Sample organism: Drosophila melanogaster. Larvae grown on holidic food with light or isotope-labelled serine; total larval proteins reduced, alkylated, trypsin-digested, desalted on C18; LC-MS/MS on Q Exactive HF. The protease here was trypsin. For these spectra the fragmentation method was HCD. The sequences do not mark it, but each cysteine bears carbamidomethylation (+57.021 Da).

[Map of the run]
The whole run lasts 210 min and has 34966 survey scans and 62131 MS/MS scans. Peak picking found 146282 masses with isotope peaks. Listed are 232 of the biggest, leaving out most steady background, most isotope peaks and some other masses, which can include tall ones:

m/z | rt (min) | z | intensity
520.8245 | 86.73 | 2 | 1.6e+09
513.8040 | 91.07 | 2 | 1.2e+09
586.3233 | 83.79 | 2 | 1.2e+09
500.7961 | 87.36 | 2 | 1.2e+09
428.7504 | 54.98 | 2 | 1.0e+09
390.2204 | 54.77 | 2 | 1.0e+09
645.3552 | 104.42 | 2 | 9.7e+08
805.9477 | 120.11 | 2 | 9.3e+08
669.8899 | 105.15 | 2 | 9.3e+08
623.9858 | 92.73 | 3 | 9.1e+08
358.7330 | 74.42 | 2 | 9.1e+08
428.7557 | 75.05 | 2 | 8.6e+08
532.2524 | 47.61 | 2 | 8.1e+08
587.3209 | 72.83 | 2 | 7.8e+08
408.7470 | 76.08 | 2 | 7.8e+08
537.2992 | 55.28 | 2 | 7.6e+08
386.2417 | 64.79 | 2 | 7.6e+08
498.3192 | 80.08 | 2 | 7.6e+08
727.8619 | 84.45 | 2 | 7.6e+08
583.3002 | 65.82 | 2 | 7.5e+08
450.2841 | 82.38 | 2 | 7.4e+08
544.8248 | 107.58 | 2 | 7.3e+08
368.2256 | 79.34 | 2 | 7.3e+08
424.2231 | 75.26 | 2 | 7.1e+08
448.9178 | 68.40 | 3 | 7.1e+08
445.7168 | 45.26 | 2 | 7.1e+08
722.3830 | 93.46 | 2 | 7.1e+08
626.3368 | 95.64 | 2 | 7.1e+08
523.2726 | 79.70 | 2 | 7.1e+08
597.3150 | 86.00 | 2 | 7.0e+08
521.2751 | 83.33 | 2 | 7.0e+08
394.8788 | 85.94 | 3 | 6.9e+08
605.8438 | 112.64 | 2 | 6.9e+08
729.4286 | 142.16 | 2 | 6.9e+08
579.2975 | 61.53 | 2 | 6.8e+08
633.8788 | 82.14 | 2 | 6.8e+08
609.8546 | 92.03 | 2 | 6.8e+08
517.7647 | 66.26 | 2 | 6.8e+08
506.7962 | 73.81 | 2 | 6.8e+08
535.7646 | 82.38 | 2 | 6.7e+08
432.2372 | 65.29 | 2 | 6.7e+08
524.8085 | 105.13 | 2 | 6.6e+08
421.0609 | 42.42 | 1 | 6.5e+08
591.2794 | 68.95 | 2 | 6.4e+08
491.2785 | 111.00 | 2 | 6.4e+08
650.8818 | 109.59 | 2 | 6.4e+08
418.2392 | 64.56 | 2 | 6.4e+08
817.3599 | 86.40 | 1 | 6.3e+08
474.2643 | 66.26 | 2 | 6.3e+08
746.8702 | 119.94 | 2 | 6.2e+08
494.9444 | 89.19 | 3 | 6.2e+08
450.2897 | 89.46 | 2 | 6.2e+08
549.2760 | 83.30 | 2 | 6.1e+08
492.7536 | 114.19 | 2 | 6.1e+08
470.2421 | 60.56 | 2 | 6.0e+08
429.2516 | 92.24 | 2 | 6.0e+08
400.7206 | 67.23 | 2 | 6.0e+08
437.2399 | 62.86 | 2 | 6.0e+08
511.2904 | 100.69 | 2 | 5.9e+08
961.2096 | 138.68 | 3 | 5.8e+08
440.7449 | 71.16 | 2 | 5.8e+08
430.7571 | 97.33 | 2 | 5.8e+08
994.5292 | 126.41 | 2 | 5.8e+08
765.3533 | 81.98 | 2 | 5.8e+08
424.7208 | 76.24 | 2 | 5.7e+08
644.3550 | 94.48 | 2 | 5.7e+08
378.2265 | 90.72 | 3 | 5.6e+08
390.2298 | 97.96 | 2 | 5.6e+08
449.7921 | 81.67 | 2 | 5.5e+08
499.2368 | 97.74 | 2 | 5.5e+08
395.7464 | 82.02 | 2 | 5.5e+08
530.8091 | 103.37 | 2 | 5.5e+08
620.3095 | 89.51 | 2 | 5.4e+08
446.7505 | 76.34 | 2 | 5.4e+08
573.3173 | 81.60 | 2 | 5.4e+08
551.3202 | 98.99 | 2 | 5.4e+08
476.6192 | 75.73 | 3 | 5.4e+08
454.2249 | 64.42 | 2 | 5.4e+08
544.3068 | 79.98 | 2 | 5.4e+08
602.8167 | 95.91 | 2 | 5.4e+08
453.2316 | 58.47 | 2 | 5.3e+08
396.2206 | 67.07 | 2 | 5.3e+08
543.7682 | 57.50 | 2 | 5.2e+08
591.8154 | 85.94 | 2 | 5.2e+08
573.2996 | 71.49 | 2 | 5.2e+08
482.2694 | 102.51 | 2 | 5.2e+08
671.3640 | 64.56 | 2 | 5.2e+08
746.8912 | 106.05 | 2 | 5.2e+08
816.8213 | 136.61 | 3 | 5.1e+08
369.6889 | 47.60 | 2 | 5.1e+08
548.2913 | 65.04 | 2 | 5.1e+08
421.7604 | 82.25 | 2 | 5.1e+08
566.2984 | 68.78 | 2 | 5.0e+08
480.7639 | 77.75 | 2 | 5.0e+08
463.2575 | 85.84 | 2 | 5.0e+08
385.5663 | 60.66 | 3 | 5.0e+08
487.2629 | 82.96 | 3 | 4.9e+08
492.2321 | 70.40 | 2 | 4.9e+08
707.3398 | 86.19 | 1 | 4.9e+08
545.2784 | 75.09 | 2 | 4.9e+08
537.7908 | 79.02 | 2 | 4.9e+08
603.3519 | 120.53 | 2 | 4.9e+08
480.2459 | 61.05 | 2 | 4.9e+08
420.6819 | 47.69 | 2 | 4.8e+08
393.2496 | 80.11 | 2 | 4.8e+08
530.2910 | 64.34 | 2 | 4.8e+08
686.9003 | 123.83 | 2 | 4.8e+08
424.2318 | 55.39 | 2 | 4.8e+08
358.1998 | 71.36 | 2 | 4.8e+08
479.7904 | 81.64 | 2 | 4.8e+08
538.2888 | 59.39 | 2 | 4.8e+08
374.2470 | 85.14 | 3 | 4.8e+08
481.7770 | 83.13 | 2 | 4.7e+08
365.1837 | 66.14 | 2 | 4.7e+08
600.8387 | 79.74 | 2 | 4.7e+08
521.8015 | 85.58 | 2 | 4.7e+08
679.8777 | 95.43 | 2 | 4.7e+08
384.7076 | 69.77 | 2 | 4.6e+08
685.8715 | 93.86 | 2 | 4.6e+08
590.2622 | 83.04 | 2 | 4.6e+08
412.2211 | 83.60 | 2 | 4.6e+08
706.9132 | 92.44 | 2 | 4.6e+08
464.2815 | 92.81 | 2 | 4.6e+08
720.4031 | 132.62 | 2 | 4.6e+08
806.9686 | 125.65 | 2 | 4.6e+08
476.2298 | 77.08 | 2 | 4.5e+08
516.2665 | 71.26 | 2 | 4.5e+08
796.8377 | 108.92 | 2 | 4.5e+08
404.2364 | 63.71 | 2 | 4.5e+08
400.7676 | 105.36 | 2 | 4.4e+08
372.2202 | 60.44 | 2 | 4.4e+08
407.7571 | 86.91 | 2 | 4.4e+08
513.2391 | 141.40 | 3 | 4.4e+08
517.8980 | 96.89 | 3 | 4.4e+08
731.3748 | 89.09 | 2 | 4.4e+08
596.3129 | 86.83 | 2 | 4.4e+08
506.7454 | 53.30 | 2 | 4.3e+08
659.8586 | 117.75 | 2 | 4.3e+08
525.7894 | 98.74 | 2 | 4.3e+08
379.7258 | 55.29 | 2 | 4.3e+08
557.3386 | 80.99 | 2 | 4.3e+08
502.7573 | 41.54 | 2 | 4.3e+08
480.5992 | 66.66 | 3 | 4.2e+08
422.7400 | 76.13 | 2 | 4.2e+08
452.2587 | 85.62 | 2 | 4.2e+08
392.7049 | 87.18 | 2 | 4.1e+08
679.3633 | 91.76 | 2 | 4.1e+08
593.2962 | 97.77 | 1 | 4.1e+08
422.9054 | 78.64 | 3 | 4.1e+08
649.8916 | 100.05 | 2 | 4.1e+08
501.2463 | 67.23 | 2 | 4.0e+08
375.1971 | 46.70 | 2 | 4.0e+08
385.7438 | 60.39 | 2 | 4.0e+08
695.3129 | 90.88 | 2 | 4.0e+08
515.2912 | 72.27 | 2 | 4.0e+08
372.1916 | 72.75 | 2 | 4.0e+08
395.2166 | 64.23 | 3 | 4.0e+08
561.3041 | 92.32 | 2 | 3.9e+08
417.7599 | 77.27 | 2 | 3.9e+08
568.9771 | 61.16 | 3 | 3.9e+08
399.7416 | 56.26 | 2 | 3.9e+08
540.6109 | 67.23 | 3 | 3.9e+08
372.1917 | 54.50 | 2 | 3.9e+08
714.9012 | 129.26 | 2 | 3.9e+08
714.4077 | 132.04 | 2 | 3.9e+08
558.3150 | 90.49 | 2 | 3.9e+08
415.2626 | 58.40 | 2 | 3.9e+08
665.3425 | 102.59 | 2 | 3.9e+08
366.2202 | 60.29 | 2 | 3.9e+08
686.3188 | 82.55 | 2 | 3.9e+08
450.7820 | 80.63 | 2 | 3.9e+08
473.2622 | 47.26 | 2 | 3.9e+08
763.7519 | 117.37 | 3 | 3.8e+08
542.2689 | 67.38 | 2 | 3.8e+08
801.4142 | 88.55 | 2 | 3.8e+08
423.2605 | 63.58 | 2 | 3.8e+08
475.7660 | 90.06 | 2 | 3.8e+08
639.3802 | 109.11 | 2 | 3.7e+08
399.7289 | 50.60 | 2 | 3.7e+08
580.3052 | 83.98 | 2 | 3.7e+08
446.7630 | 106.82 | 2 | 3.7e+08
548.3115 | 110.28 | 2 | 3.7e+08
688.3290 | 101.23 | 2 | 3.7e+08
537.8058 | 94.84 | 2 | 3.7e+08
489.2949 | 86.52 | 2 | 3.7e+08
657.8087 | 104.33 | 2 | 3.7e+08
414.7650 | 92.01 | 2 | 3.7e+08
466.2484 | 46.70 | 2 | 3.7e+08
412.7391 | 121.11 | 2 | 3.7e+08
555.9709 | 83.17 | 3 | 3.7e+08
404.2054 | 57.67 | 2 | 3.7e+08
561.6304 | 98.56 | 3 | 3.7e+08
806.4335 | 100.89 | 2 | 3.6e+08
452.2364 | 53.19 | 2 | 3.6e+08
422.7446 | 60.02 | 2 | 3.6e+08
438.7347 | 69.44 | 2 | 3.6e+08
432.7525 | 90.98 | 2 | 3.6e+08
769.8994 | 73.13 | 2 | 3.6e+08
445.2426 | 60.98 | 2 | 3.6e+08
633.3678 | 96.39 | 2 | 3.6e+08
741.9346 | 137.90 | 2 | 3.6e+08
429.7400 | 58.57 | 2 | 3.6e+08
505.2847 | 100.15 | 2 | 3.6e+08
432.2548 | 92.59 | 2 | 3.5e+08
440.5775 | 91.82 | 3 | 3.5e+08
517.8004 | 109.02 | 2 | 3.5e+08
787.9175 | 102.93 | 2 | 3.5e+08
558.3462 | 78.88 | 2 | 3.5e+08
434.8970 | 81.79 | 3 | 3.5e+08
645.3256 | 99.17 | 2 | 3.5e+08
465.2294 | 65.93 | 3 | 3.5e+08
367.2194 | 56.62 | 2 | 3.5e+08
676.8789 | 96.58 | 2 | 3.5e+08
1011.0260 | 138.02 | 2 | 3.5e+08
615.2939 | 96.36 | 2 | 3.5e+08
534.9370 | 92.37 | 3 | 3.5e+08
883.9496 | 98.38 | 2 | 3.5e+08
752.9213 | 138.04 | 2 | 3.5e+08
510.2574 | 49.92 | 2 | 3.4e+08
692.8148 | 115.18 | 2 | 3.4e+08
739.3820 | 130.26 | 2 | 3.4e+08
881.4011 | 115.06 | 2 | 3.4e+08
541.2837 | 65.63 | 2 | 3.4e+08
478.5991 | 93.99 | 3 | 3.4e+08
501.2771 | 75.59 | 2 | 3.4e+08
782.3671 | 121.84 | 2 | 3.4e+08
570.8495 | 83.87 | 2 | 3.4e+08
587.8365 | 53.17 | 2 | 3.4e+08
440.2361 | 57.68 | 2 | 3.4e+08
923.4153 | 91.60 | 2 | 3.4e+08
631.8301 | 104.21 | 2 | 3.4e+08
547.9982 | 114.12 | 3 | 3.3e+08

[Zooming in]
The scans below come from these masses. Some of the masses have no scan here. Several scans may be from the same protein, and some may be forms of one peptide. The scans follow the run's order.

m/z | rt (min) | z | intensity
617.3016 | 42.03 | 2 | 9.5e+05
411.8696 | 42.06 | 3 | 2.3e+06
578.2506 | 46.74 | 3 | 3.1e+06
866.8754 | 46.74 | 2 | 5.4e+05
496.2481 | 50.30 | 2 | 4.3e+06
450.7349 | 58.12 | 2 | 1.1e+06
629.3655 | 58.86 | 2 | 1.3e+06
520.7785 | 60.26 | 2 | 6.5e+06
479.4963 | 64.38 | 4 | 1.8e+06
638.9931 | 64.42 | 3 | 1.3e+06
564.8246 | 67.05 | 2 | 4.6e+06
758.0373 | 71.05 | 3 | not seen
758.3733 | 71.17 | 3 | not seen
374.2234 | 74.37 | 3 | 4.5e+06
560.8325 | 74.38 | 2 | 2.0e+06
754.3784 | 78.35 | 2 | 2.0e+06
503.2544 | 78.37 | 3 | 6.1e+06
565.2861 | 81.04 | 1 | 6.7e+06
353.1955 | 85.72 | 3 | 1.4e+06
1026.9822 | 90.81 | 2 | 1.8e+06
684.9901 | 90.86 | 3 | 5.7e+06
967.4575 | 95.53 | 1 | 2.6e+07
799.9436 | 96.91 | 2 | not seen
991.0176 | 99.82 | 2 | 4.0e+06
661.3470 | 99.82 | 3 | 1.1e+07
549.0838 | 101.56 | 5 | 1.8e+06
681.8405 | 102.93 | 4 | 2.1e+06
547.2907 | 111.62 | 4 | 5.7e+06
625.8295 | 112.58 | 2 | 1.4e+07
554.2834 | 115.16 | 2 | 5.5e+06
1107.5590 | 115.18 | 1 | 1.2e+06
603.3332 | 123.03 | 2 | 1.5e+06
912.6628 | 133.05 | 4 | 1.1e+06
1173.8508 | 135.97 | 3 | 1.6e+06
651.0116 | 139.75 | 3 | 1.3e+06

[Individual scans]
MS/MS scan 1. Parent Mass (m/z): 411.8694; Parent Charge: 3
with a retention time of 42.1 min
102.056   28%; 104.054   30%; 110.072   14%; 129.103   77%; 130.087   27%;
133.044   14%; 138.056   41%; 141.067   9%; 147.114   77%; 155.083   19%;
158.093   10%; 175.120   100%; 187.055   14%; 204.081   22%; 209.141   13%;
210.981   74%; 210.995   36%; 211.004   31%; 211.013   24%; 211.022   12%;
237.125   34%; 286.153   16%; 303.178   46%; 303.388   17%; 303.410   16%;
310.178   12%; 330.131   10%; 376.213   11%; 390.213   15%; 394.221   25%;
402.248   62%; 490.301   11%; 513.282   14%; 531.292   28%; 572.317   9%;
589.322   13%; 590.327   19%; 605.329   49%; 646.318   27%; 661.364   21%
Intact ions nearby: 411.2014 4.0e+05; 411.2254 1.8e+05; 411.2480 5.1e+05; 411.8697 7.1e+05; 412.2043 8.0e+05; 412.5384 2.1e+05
Assignment: MKEAQDEVQR
Estimated confidence: 98%
Peaks accounted for:
ion	m/z
immonium E	102.056
immonium M	104.054
y1-NH3	158.093
y1	175.120
y2-NH3	286.153
y2	303.178
y3	402.248
y4-H2O	513.282
y4	531.292
y5	646.318

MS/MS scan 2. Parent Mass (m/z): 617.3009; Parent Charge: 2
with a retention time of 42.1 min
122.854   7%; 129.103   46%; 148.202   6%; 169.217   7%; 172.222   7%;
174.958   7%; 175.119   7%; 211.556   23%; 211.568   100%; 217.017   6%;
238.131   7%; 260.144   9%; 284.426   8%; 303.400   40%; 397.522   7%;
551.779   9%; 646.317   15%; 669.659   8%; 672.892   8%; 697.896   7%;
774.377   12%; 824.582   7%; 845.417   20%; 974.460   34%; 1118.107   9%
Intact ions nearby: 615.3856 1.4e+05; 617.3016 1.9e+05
Assignment: MKEAQDEVQR
Estimated confidence: 99%
Peaks accounted for:
ion	m/z
y1	175.119
b2	260.144
y9²⁺	551.779
y5	646.317
y6	774.377
y7	845.417
y8	974.460

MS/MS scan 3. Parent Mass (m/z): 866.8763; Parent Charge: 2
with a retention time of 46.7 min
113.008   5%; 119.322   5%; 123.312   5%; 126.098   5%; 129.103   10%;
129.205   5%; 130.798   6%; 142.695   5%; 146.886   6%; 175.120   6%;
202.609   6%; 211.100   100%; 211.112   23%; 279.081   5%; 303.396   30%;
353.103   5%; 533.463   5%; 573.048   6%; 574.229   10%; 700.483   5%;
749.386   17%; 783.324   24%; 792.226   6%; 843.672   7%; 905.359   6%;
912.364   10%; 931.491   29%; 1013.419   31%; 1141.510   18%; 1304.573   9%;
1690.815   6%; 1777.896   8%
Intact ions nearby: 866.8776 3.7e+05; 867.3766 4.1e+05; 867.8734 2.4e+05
Assignment: EANNYKTEGNNCYR
Estimated confidence: 90%
Peaks accounted for:
ion	m/z
y1	175.120
b5-H2O	574.229
y6	783.324
y7	912.364
y8	1013.419
y9	1141.510
y10	1304.573

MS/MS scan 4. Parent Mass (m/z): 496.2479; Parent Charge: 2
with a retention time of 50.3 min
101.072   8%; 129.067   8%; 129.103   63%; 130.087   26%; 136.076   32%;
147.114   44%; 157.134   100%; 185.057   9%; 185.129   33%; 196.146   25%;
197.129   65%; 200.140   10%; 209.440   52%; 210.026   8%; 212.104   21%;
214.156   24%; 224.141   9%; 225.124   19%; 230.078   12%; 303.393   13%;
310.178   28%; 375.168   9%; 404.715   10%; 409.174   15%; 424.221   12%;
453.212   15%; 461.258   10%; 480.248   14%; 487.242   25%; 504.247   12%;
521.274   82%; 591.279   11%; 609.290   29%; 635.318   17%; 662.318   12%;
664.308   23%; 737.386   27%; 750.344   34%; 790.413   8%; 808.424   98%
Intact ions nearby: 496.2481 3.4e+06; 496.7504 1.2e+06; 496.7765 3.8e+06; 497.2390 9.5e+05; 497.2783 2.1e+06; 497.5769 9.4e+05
Assignment: QLDNPNYK
Estimated confidence: 99%
Peaks accounted for:
ion	m/z
a1	101.072
y1-H2O	129.103
y1-NH3	130.087
immonium Y	136.076
y1	147.114
a2	214.156
b2-H2O	224.141
b2-NH3	225.124
y2	310.178
int(PNY)	375.168
y3	424.221
b4-H2O	453.212
parent-H2O²⁺	487.242
y4-NH3	504.247
y4	521.274
y5	635.318
b6-H2O	664.308
y6	750.344
Apparently also in the isolation window: AIAKEGFEK (2+, m/z 496.78): b2 185.129, y4 480.248, y5 609.290, y6 737.386, y7 808.424

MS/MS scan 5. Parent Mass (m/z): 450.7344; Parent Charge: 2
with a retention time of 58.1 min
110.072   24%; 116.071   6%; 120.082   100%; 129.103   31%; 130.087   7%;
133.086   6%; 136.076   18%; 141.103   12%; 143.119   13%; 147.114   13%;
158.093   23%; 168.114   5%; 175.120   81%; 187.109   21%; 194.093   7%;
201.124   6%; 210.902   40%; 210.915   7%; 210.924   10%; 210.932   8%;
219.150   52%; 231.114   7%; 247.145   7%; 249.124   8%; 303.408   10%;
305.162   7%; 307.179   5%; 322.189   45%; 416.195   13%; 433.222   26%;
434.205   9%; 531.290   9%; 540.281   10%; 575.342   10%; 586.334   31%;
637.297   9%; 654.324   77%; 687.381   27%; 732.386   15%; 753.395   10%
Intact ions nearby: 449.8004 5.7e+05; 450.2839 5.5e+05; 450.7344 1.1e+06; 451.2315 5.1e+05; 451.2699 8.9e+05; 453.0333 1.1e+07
Assignment: FVNTYTR
Estimated confidence: 95%
Peaks accounted for:
ion	m/z
immonium F	120.082
immonium Y	136.076
y1-NH3	158.093
y1	175.120
a2	219.150
b2	247.145
y4	540.281
y5-NH3	637.297
y5	654.324
y6	753.395

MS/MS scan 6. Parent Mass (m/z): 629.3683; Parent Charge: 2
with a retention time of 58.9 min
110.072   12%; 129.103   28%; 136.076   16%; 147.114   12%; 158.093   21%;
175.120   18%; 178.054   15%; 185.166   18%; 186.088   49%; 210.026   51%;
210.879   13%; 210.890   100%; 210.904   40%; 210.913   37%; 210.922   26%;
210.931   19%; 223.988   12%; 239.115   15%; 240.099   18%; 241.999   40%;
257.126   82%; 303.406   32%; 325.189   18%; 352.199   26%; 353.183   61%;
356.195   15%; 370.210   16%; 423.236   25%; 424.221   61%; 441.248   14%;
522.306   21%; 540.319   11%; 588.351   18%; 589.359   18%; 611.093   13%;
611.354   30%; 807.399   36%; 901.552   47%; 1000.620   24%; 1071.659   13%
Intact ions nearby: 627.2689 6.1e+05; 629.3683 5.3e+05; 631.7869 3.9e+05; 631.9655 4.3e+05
Assignment: NAAVAQINVTKK via the M+1 peak
Estimated confidence: 75%
Peaks accounted for:
ion	m/z
y1-H2O	129.103
y1	147.114
a2	158.093
b2	186.088
b3-H2O	239.115
b3-NH3	240.099
b3	257.126
b4	356.195
int(AVAQ)	370.210
y8	901.552
y9	1000.620
y10	1071.659

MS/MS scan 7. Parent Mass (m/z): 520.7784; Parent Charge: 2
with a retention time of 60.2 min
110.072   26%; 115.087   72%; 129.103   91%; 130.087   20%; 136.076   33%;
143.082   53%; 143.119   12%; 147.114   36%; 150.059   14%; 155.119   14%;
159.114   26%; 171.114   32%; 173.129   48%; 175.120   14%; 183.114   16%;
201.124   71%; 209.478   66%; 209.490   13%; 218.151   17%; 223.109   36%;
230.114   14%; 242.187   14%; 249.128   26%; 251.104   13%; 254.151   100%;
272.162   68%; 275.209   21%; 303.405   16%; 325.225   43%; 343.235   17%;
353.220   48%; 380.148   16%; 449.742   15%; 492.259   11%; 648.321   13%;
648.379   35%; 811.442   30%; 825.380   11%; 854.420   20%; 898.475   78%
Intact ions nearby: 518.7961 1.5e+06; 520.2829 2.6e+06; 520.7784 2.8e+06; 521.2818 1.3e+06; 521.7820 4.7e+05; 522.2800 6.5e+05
Assignment: AASYEMLKK
Estimated confidence: 99%
Peaks accounted for:
ion	m/z
a2	115.087
y1-H2O	129.103
y1-NH3	130.087
immonium Y	136.076
b2	143.082
y1	147.114
b3	230.114
y2	275.209
int(SYE)	380.148
y7²⁺	449.742
y5	648.379
y6	811.442
y7	898.475

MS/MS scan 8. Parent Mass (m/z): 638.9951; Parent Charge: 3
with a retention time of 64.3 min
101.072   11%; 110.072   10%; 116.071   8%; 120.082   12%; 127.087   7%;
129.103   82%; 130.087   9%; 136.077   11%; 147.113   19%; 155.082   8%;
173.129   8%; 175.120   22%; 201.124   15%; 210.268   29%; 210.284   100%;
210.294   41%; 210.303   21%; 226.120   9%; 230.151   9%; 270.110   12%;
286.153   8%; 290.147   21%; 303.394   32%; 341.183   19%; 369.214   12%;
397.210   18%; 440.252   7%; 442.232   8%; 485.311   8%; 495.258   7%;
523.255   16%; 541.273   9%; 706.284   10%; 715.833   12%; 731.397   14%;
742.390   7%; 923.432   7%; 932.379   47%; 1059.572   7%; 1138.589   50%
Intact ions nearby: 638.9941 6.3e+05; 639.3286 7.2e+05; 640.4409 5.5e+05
Assignment: KIKDPTATKPEDWDDR
Estimated confidence: 90%
Peaks accounted for:
ion	m/z
y1	175.120
y2	290.147
b7-NH3²⁺	369.214
b4	485.311
y5	706.284
y12²⁺	715.833
y7	932.379

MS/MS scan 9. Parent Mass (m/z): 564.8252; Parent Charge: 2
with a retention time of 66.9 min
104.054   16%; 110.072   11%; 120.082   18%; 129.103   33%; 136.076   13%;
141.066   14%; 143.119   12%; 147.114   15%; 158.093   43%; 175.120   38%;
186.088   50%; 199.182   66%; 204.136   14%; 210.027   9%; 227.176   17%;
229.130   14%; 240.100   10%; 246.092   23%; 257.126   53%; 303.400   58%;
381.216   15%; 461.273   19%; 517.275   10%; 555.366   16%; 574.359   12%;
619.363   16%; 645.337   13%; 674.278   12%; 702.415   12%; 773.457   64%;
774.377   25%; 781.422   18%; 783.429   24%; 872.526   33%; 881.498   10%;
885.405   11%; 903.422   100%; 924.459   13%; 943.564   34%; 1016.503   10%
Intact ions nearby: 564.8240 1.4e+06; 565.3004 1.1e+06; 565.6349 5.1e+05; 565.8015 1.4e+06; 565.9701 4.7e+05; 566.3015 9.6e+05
Assignment: NAAVAQINVTK
Estimated confidence: 99%
Peaks accounted for:
ion	m/z
y1-H2O	129.103
y1	147.114
a2	158.093
b2	186.088
a3	229.130
b3-NH3	240.100
b3	257.126
y4	461.273
y5	574.359
y6	702.415
y7	773.457
y8	872.526
b9	881.498
y9	943.564
Apparently also in the isolation window: LIEEQNLDR (2+, m/z 565.30): y1 175.120, b2 227.176, y4 517.275, y5 645.337, y6 774.377, y7 903.422, y8 1016.503

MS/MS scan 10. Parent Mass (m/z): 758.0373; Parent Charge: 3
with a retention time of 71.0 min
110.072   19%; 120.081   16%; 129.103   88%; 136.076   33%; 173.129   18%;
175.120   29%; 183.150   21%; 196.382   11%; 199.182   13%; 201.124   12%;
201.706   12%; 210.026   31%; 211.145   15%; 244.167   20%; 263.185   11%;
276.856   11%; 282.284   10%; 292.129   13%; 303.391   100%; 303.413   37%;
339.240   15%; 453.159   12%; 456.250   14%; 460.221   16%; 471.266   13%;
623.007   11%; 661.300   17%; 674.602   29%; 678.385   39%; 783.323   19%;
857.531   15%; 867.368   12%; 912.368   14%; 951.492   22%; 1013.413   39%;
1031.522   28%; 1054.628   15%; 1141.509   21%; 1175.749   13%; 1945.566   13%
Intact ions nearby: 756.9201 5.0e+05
Assignment: LSPLKEANNYKTEGNNCYR via the M+1 peak
Estimated confidence: 75%
Competing matches: LSPLKEAN[+0.9840]NYKTEGNNCYR (confidence 5%); LSPLKEANN[+0.9840]YKTEGNNCYR (confidence 5%)
Peaks accounted for, assuming the first:
ion	m/z
immonium Y	136.076
a2	173.129
y1	175.120
b2	201.124
int(PLK)	339.240
y6	783.323
y7	912.368
y8	1013.413
y9	1141.509

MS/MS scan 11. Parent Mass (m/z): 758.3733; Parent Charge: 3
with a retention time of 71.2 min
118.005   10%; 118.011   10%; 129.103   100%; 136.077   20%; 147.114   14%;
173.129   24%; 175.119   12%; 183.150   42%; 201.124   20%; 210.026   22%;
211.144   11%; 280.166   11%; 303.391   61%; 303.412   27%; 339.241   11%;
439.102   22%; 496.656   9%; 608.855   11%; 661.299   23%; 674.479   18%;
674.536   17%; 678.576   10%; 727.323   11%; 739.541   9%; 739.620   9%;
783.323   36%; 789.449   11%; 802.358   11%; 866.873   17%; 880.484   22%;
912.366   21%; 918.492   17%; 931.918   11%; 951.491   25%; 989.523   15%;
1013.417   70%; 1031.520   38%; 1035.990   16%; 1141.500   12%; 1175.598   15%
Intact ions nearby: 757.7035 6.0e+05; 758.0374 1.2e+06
Assignment: LSPLKEANNYKTEGNNCYR via the M+2 peak
Estimated confidence: 90%
Peaks accounted for:
ion	m/z
immonium Y	136.077
a2	173.129
y1	175.119
b2	201.124
b3-H2O	280.166
int(PLK)	339.241
y6	783.323
y13²⁺	802.358
y14²⁺	866.873
y7	912.366
y8	1013.417
y17²⁺	1035.990
y9	1141.500

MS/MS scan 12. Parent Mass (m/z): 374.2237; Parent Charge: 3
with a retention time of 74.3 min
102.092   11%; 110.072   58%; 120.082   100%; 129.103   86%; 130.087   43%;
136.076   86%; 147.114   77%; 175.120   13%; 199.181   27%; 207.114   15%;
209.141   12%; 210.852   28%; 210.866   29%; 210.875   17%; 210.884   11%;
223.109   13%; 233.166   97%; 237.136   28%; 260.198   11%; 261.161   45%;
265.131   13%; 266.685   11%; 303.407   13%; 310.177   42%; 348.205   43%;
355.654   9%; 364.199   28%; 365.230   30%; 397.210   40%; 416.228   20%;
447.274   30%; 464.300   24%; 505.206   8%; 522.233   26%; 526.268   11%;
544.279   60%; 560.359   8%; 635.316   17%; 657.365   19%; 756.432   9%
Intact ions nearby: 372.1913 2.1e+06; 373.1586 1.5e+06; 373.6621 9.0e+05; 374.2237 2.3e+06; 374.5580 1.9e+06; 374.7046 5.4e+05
Assignment: KVHVIFSYK
Estimated confidence: 99%
Peaks accounted for:
ion	m/z
immonium H	110.072
immonium F	120.082
y1-H2O	129.103
y1-NH3	130.087
immonium Y	136.076
y1	147.114
int(VH-CO)	209.141
int(IF-CO)	233.166
int(VH)	237.136
int(IF)	261.161
y2	310.177
b3-NH3	348.205
b3	365.230
y3	397.210
b4-NH3	447.274
b4	464.300
y4-H2O	526.268
y4	544.279
b5-NH3	560.359
y5	657.365
y6	756.432

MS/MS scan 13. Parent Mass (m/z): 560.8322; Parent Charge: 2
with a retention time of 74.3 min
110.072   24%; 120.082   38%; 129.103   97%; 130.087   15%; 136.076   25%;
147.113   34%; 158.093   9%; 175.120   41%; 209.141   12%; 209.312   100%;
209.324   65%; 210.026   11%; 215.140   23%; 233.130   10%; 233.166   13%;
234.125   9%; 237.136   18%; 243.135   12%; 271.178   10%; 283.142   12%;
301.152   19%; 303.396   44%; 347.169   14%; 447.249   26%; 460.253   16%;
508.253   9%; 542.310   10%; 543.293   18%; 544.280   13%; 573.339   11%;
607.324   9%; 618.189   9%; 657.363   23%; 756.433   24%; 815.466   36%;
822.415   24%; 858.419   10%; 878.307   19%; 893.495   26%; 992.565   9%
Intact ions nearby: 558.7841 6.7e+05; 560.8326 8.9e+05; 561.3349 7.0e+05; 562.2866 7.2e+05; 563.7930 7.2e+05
Same neutral mass as scan 12, at another charge and at about the same time. Recurring here: scan 12's y1, y4, y5 and y6.
Assignment: KVHVIFSYK
Estimated confidence: 99%
Peaks accounted for:
ion	m/z
immonium H	110.072
immonium F	120.082
y1-H2O	129.103
y1-NH3	130.087
immonium Y	136.076
y1	147.113
y7²⁺	447.249
y4	544.280
y5	657.363
y6	756.433
y7	893.495
y8	992.565

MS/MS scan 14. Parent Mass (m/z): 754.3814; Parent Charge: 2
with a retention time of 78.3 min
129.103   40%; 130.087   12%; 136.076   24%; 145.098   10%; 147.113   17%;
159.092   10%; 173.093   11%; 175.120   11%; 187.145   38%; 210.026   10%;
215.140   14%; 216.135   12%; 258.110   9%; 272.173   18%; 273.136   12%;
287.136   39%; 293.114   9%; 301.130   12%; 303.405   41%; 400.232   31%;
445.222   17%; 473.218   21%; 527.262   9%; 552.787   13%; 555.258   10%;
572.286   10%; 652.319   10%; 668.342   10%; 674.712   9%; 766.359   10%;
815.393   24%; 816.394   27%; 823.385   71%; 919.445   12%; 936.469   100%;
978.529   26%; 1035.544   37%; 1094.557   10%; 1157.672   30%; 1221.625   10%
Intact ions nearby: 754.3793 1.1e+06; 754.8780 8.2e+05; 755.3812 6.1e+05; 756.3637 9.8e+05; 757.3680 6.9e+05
Assignment: TANWVLGNHDQPR
Estimated confidence: 90%
Peaks accounted for:
ion	m/z
a2	145.098
immonium W	159.092
b2	173.093
y1	175.120
y2	272.173
int(NW-CO)	273.136
b3	287.136
int(NW)	301.130
y3	400.232
a4	445.222
b4	473.218
b5-NH3	555.258
b5	572.286
y5	652.319
y6	766.359
y7	823.385
y8-NH3	919.445
y8	936.469
y9	1035.544
y10	1221.625

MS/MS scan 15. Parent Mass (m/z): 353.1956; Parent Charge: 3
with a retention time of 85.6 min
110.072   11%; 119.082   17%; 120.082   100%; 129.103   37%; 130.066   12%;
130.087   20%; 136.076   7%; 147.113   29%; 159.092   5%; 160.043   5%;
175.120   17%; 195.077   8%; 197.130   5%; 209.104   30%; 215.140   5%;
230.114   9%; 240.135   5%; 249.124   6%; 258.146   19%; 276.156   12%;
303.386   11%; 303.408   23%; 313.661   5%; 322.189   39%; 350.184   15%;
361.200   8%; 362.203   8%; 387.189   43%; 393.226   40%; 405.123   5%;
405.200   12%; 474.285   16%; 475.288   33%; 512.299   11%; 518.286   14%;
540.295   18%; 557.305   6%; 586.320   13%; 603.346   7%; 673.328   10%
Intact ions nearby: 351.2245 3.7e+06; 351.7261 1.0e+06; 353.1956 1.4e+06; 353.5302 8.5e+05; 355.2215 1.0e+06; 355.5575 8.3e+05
Assignment: AHLAFLEEK
Estimated confidence: 99%
Peaks accounted for:
ion	m/z
immonium H	110.072
immonium F	120.082
y1-H2O	129.103
y1-NH3	130.087
y1	147.113
b2	209.104
y2-H2O	258.146
y2	276.156
b3	322.189
y3-H2O	387.189
b4	393.226
y3	405.200
a5	512.299
y4	518.286
b5	540.295

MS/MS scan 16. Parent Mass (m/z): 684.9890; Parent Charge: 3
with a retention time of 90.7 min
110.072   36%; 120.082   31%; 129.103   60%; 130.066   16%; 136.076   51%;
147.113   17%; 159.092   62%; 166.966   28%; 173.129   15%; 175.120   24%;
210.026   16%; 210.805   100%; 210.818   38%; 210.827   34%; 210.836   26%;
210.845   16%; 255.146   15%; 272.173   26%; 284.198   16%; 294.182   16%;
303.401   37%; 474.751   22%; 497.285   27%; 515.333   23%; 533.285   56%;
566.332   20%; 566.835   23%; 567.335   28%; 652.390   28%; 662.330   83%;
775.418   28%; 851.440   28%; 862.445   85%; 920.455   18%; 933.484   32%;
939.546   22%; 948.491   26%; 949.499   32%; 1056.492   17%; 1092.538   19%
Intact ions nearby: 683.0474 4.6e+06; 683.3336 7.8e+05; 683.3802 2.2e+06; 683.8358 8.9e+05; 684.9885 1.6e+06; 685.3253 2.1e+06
Assignment: WSNVKEDCTASLEFNPR
Estimated confidence: 90%
Peaks accounted for:
ion	m/z
immonium F	120.082
immonium W	159.092
y1	175.120
y2-NH3	255.146
y2	272.173
y4	533.285
y5	662.330
y6	775.418
y7	862.445
y8	933.484

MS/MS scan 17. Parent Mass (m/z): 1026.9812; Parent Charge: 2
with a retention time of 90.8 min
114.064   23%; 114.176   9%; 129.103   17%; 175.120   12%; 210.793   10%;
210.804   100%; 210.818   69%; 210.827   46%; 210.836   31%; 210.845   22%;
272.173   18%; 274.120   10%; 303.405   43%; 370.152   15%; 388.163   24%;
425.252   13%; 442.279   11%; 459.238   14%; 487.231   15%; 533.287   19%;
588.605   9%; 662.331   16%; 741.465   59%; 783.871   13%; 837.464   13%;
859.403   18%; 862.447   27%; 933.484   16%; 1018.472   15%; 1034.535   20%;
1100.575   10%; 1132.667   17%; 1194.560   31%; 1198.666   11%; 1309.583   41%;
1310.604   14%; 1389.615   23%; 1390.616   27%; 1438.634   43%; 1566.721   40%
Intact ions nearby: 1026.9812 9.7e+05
The same neutral mass as scan 16, in a different charge state and at about the same time. Shared peaks include that scan's y1, y2, y4, y5, y7 and y8.
Assignment: WSNVKEDCTASLEFNPR
Estimated confidence: 99%
Peaks accounted for:
ion	m/z
y1	175.120
y2	272.173
b2	274.120
b3-H2O	370.152
b3	388.163
a4	459.238
b4	487.231
y4	533.287
y5	662.331
y13²⁺	783.871
b7	859.403
y7	862.447
y8	933.484
parent-NH3²⁺	1018.472
y9	1034.535
y10	1194.560
y11	1309.583
y12	1438.634
y13	1566.721

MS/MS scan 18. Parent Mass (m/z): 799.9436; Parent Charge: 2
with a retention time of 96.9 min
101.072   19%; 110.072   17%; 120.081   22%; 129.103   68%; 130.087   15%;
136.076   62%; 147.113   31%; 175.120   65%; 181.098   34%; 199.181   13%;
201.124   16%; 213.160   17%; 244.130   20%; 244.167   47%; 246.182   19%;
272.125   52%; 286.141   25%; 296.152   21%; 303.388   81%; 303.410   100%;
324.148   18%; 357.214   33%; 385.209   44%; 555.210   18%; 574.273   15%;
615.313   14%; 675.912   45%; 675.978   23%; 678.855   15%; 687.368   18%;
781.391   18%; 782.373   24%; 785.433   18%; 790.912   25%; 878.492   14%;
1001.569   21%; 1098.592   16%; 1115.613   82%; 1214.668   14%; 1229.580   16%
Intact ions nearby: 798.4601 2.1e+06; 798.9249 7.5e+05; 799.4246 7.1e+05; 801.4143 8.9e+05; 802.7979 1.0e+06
Assignment: VGDLVNSTSLQLQPK
Estimated confidence: 90%
Peaks accounted for:
ion	m/z
immonium Q	101.072
a2	129.103
y1-NH3	130.087
y1	147.113
a3	244.130
y2	244.167
b3	272.125
int(GDL)	286.141
a4	357.214
b4	385.209
y9	1001.569
y10-NH3	1098.592
y10	1115.613
y11	1214.668

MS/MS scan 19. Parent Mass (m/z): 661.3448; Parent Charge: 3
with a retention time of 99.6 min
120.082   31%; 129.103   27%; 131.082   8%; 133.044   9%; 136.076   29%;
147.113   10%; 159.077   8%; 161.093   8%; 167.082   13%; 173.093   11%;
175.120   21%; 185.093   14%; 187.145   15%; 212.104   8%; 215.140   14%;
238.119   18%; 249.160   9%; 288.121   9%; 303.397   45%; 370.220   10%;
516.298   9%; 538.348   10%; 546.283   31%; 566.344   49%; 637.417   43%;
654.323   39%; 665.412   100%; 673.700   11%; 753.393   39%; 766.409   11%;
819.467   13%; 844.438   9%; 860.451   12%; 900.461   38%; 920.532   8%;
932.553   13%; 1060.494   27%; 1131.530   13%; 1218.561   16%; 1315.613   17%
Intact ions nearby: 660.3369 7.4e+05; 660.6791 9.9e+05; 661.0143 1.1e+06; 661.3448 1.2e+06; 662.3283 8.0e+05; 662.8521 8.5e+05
Assignment: NRVPVVPSACFVNTYTR via the M+2 peak
Estimated confidence: 99%
Peaks accounted for:
ion	m/z
immonium F	120.082
int(SA-CO)	131.082
immonium C(cam)	133.044
immonium Y	136.076
int(SA)	159.077
int(PS-H2O)	167.082
y1	175.120
int(PS)	185.093
b3	370.220
a5	538.348
b5	566.344
a6	637.417
y5	654.323
b6	665.412
y6	753.393
y7	900.461
b9	920.532
y8	1060.494
y9	1131.530
y10	1218.561
y11	1315.613

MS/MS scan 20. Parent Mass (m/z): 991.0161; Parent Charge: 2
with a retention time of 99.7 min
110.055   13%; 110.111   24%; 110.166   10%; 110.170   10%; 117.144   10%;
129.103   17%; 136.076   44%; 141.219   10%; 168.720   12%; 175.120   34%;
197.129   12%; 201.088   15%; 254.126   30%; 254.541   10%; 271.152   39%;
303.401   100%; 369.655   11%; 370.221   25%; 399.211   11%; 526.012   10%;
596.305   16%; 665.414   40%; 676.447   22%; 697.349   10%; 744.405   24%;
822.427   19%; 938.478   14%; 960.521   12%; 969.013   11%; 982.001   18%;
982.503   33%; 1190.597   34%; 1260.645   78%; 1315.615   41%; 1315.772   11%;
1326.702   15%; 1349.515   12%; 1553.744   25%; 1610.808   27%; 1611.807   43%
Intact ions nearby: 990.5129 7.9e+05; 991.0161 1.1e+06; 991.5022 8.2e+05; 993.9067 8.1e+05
Assignment: NRVPVVPSACFVNTYTR via the M+1 peak
Estimated confidence: 90%
Peaks accounted for:
ion	m/z
immonium Y	136.076
y1	175.120
b2-NH3	254.126
b2	271.152
b3	370.221
b6	665.414
parent-NH3²⁺	982.001
parent-NH3²⁺ iso1	982.503
y11	1315.615
b12	1326.702
y14	1610.808
y14 iso1	1611.807

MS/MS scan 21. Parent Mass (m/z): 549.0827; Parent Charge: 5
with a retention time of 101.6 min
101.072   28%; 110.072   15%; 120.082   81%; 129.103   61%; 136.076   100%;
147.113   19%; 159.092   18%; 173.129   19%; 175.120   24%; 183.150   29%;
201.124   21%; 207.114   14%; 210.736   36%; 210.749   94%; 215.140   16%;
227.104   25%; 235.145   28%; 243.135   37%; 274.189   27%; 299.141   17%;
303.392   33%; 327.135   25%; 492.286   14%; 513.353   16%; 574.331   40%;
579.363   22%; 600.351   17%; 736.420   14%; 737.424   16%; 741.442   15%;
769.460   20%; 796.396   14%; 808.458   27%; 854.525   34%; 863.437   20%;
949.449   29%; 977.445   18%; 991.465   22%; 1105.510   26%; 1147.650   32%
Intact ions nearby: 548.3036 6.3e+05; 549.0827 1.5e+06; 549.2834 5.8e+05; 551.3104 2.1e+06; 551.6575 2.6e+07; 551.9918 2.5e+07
Assignment: GAWEHPEIANPEYVPDDKLYLRK via the M+1 peak
Estimated confidence: 90%
Peaks accounted for:
ion	m/z
a2	101.072
immonium H	110.072
y1-H2O	129.103
immonium Y	136.076
y1	147.113
immonium W	159.092
y6³⁺	274.189
y9²⁺	574.331
y4	579.363
b9	991.465
b10	1105.510
y9	1147.650

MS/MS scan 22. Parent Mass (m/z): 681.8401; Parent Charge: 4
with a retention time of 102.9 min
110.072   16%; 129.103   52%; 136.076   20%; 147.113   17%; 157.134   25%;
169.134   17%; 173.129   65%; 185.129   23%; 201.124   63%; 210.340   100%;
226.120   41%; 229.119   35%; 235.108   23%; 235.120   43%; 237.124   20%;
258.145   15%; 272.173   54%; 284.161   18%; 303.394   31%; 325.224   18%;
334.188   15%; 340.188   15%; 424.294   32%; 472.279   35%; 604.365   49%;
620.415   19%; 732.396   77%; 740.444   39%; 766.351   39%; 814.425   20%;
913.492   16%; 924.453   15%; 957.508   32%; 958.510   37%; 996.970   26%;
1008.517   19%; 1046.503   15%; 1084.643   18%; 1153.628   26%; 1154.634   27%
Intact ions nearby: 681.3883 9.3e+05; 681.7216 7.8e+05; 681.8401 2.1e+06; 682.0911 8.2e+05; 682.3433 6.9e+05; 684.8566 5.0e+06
Assignment: IDAVPHVFEIAPDNQNQYRDEPR via the M+1 peak
Estimated confidence: 60%
Peaks accounted for:
ion	m/z
immonium H	110.072
immonium Y	136.076
a2	201.124
b2	229.119
y2	272.173
int(VPH)	334.188
y12²⁺	766.351
b9	1008.517

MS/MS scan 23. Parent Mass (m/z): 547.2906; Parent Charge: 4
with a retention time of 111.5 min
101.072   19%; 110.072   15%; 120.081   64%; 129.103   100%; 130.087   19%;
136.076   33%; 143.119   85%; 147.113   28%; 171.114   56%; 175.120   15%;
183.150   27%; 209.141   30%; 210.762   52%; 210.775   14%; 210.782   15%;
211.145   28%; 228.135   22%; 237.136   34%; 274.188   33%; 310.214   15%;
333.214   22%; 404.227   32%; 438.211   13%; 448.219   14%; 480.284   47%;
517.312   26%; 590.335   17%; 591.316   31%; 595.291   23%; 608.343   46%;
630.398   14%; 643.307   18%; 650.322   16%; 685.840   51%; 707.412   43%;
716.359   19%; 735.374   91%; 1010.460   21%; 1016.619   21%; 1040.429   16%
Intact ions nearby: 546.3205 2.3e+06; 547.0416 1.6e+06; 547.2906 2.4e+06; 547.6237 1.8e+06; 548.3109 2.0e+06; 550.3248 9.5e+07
Assignment: KFDGFSNEDKPLVVQFSVK via the M+2 peak
Estimated confidence: 85%
Competing matches: KFDGFSN[+0.9840]EDKPLVVQFSVK via the M+1 peak (confidence 15%)
Peaks accounted for, assuming the first:
ion	m/z
immonium Q	101.072
immonium F	120.081
y1-H2O	129.103
y1-NH3	130.087
y1	147.113
int(PLV)	310.214
y3	333.214
b4	448.219
y4	480.284
y5-H2O	590.335
y5-NH3	591.316
b5	595.291
y5	608.343
y6	707.412
y9	1016.619
b9	1040.429

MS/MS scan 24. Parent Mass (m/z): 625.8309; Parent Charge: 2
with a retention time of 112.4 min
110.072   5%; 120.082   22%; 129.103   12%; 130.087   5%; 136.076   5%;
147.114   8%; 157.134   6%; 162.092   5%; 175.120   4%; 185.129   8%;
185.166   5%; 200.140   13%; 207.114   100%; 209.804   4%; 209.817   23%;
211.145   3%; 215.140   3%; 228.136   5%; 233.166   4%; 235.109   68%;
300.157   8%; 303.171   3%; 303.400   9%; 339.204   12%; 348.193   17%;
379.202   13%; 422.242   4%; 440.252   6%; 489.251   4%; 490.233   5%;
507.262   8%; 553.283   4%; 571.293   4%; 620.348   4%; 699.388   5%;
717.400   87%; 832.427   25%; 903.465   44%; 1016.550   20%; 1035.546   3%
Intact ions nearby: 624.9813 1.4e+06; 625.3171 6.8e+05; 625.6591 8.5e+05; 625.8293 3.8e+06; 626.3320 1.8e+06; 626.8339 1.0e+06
Assignment: SFIADPLQTMK
Estimated confidence: 99%
Peaks accounted for:
ion	m/z
immonium F	120.082
y1-H2O	129.103
y1-NH3	130.087
y1	147.114
int(IA-CO)	157.134
int(IA)	185.129
a2	207.114
int(PL)	211.145
b2	235.109
int(IAD)	300.157
int(PLQ)	339.204
b3	348.193
y3	379.202
int(PLQT)	440.252
y4-H2O	489.251
y4-NH3	490.233
y4	507.262
int(PLQTM)	571.293
y5	620.348
y6-H2O	699.388
y6	717.400
y7	832.427
y8	903.465
y9	1016.550

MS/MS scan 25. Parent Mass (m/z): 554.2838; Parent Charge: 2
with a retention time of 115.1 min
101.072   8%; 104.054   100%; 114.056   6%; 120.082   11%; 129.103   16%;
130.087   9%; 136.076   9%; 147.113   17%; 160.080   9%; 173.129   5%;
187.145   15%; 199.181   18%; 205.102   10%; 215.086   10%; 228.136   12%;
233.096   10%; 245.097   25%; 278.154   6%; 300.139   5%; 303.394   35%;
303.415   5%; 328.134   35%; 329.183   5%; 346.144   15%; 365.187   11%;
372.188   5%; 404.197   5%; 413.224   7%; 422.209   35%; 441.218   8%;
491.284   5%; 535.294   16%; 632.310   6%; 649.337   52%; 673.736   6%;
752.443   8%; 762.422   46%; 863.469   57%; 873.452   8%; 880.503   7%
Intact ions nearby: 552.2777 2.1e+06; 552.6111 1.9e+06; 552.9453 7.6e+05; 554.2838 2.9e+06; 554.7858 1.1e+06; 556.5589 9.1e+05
Assignment: [+42.0106]-AMTLNIGSMK
Estimated confidence: 99%
Peaks accounted for:
ion	m/z
immonium M	104.054
b1	114.056
y1-H2O	129.103
y1-NH3	130.087
y1	147.113
int(MT-CO)	205.102
int(MT-H2O)	215.086
int(LN)	228.136
int(MT)	233.096
b2	245.097
y2	278.154
b3-H2O	328.134
int(TLN)	329.183
b3	346.144
y3	365.187
int(NIGS)	372.188
y4-H2O	404.197
y4	422.209
b4-H2O	441.218
y5	535.294
y6-NH3	632.310
y6	649.337
y7	762.422
y8	863.469

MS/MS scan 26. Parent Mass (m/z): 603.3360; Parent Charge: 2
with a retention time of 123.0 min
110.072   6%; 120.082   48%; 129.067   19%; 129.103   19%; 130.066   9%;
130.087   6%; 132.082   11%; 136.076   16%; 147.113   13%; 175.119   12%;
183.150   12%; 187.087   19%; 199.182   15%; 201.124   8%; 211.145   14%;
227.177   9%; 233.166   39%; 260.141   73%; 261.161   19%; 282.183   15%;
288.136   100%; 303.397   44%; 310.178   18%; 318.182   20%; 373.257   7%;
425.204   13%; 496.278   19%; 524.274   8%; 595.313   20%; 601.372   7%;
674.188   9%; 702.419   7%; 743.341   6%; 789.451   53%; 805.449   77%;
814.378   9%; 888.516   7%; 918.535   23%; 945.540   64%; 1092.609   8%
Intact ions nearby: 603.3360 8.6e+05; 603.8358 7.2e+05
Assignment: TWLPIAVDYK
Estimated confidence: 99%
Peaks accounted for:
ion	m/z
y1-H2O	129.103
y1-NH3	130.087
immonium Y	136.076
y1	147.113
int(LP-CO)	183.150
int(LP)	211.145
a2	260.141
int(PIA)	282.183
b2	288.136
y2	310.178
y3	425.204
int(PIAVD)	496.278
y4	524.274
y5	595.313
y7	805.449
y8	918.535
Apparently also in the isolation window: LFGVSTLDVVR (2+, m/z 603.35): y1 175.119, b2 261.161, b3 318.182, y3 373.257, y5 601.372, y6 702.419, y7 789.451, y8 888.516, y9 945.540, y10 1092.609

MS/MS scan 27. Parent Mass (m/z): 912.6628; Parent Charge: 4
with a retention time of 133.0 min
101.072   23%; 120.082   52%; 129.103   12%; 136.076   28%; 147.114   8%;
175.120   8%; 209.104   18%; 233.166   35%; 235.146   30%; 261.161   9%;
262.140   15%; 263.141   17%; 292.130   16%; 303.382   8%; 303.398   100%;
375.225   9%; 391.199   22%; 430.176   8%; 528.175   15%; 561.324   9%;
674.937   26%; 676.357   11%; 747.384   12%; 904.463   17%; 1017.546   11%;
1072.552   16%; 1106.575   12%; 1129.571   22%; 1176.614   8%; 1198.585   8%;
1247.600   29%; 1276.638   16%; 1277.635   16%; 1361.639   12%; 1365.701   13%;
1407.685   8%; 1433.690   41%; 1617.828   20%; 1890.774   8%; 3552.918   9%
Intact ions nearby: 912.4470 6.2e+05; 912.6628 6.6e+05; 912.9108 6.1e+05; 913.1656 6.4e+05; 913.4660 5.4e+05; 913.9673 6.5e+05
Assignment: LFDCSLDQTDMHGESPYEIMFGPDICGPGTKK via the M+2 peak
Estimated confidence: 60%
Peaks accounted for:
ion	m/z
immonium Q	101.072
immonium F	120.082
y1-H2O	129.103
immonium Y	136.076
y1	147.114
a2	233.166
b2	261.161
y7	747.384
y10	1072.552
y11	1129.571
y12	1276.638
y12 iso1	1277.635
y13	1407.685

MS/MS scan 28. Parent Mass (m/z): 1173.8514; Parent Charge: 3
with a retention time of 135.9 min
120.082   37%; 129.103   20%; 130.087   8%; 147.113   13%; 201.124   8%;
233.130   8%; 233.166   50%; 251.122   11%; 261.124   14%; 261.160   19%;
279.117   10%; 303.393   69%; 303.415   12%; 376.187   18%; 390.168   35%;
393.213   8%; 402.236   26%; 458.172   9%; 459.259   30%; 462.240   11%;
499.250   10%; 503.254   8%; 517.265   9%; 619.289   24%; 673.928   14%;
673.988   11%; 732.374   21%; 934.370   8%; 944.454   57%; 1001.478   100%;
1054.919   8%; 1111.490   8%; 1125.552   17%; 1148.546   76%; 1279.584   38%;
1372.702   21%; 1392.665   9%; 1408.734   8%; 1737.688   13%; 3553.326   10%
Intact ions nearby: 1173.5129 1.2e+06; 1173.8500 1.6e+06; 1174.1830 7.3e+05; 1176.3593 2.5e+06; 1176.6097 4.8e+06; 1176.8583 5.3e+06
Assignment: LFDCSLDQTDMHGESPYEIMFGPDICGPGTK via the M+2 peak
Estimated confidence: 85%
Peaks accounted for:
ion	m/z
immonium F	120.082
y1-H2O	129.103
y1-NH3	130.087
y1	147.113
int(SL)	201.124
int(PY-CO)	233.130
a2	233.166
int(MF-CO)	251.122
int(PY)	261.124
b2	261.160
int(MF)	279.117
b3	376.187
int(PYE)	390.168
y4	402.236
y5	459.259
int(PYEI)	503.254
y6	619.289
y7	732.374
y9	944.454
y10	1001.478
b18-NH3²⁺	1054.919
y11	1148.546
y12	1279.584
y13	1392.665

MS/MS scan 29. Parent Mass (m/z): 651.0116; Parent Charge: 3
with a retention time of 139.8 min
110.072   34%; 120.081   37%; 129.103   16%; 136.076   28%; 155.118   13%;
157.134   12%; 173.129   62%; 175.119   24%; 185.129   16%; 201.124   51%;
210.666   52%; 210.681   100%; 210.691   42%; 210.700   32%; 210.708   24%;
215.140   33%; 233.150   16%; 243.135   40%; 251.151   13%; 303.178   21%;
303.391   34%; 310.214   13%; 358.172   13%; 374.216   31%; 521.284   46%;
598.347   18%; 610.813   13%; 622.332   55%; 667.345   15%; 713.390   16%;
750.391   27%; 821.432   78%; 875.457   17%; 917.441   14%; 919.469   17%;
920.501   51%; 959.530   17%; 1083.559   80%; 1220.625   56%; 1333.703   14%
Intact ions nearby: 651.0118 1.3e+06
Assignment: unidentified

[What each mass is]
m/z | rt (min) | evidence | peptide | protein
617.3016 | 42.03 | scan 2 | MKEAQDEVQR | Calr
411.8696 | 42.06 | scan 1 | MKEAQDEVQR | Calr
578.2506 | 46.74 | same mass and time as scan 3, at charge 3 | EANNYKTEGNNCYR | Tom70
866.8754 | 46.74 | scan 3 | EANNYKTEGNNCYR | Tom70
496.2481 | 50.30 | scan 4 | QLDNPNYK | Calr
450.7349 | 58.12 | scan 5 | FVNTYTR | Tom70
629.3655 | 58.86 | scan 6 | NAAVAQINVTKK via the M+1 peak (uncertain) | Tom70, if the peptide is right
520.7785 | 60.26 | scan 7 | AASYEMLKK | Tom70
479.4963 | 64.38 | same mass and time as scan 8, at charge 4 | KIKDPTATKPEDWDDR | Calr
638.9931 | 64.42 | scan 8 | KIKDPTATKPEDWDDR | Calr
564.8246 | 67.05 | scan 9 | NAAVAQINVTK | Tom70
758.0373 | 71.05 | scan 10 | LSPLKEANNYKTEGNNCYR via the M+1 peak (uncertain) | Tom70
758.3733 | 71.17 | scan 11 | LSPLKEANNYKTEGNNCYR via the M+2 peak | Tom70
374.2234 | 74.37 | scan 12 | KVHVIFSYK | Calr
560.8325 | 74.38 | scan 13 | KVHVIFSYK | Calr
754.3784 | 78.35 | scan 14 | TANWVLGNHDQPR | Mal-A5
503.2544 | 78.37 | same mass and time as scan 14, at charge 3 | TANWVLGNHDQPR | Mal-A5
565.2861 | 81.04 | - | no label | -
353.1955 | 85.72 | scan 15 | AHLAFLEEK | Tom70
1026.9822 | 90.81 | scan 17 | WSNVKEDCTASLEFNPR | Tom70
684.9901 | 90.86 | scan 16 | WSNVKEDCTASLEFNPR | Tom70
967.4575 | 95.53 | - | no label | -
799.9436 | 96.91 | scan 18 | VGDLVNSTSLQLQPK | Mal-A5
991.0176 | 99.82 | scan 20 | NRVPVVPSACFVNTYTR via the M+1 peak | Tom70
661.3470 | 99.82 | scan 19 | NRVPVVPSACFVNTYTR via the M+2 peak | Tom70
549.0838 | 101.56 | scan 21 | GAWEHPEIANPEYVPDDKLYLRK via the M+1 peak | Calr
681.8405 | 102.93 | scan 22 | IDAVPHVFEIAPDNQNQYRDEPR via the M+1 peak (uncertain) | Mal-A5, if the peptide is right
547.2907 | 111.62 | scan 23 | KFDGFSNEDKPLVVQFSVK via the M+2 peak | Calr
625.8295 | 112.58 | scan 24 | SFIADPLQTMK | Tom70
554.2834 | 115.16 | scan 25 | [+42.0106]-AMTLNIGSMK | Tom70
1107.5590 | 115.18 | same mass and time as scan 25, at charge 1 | [+42.0106]-AMTLNIGSMK | Tom70
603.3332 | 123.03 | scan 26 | TWLPIAVDYK | Mal-A5
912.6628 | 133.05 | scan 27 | LFDCSLDQTDMHGESPYEIMFGPDICGPGTKK via the M+2 peak (uncertain) | Calr, if the peptide is right
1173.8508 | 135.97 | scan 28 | LFDCSLDQTDMHGESPYEIMFGPDICGPGTK via the M+2 peak | Calr
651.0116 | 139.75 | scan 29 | no label | -

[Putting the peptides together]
- Scans 1, 2, 4, 8, 12, 13, 21, 23 and 28: 7 peptides of Calreticulin (Calr, P29413). These scans cover residues 80-98, 112-151, 207-222, 279-309 and 356-365 of its 406 residues. Scan 27 may belong here too.
- Scans 3, 5, 7, 9, 10, 11, 15, 16, 17, 19, 20, 24 and 25: 10 peptides of RE66761p (Tom70, Q8MT29). These scans cover residues 2-11, 84-102, 136-161, 222-249, 265-273 and 556-566 of its 589 residues. Scan 6 may belong here too.
- Scans 14, 18 and 26: 3 peptides of alpha-glucosidase (Mal-A5, Q5U124). These scans cover residues 371-383, 468-477 and 574-588 of its 630 residues. Scan 22 may belong here too.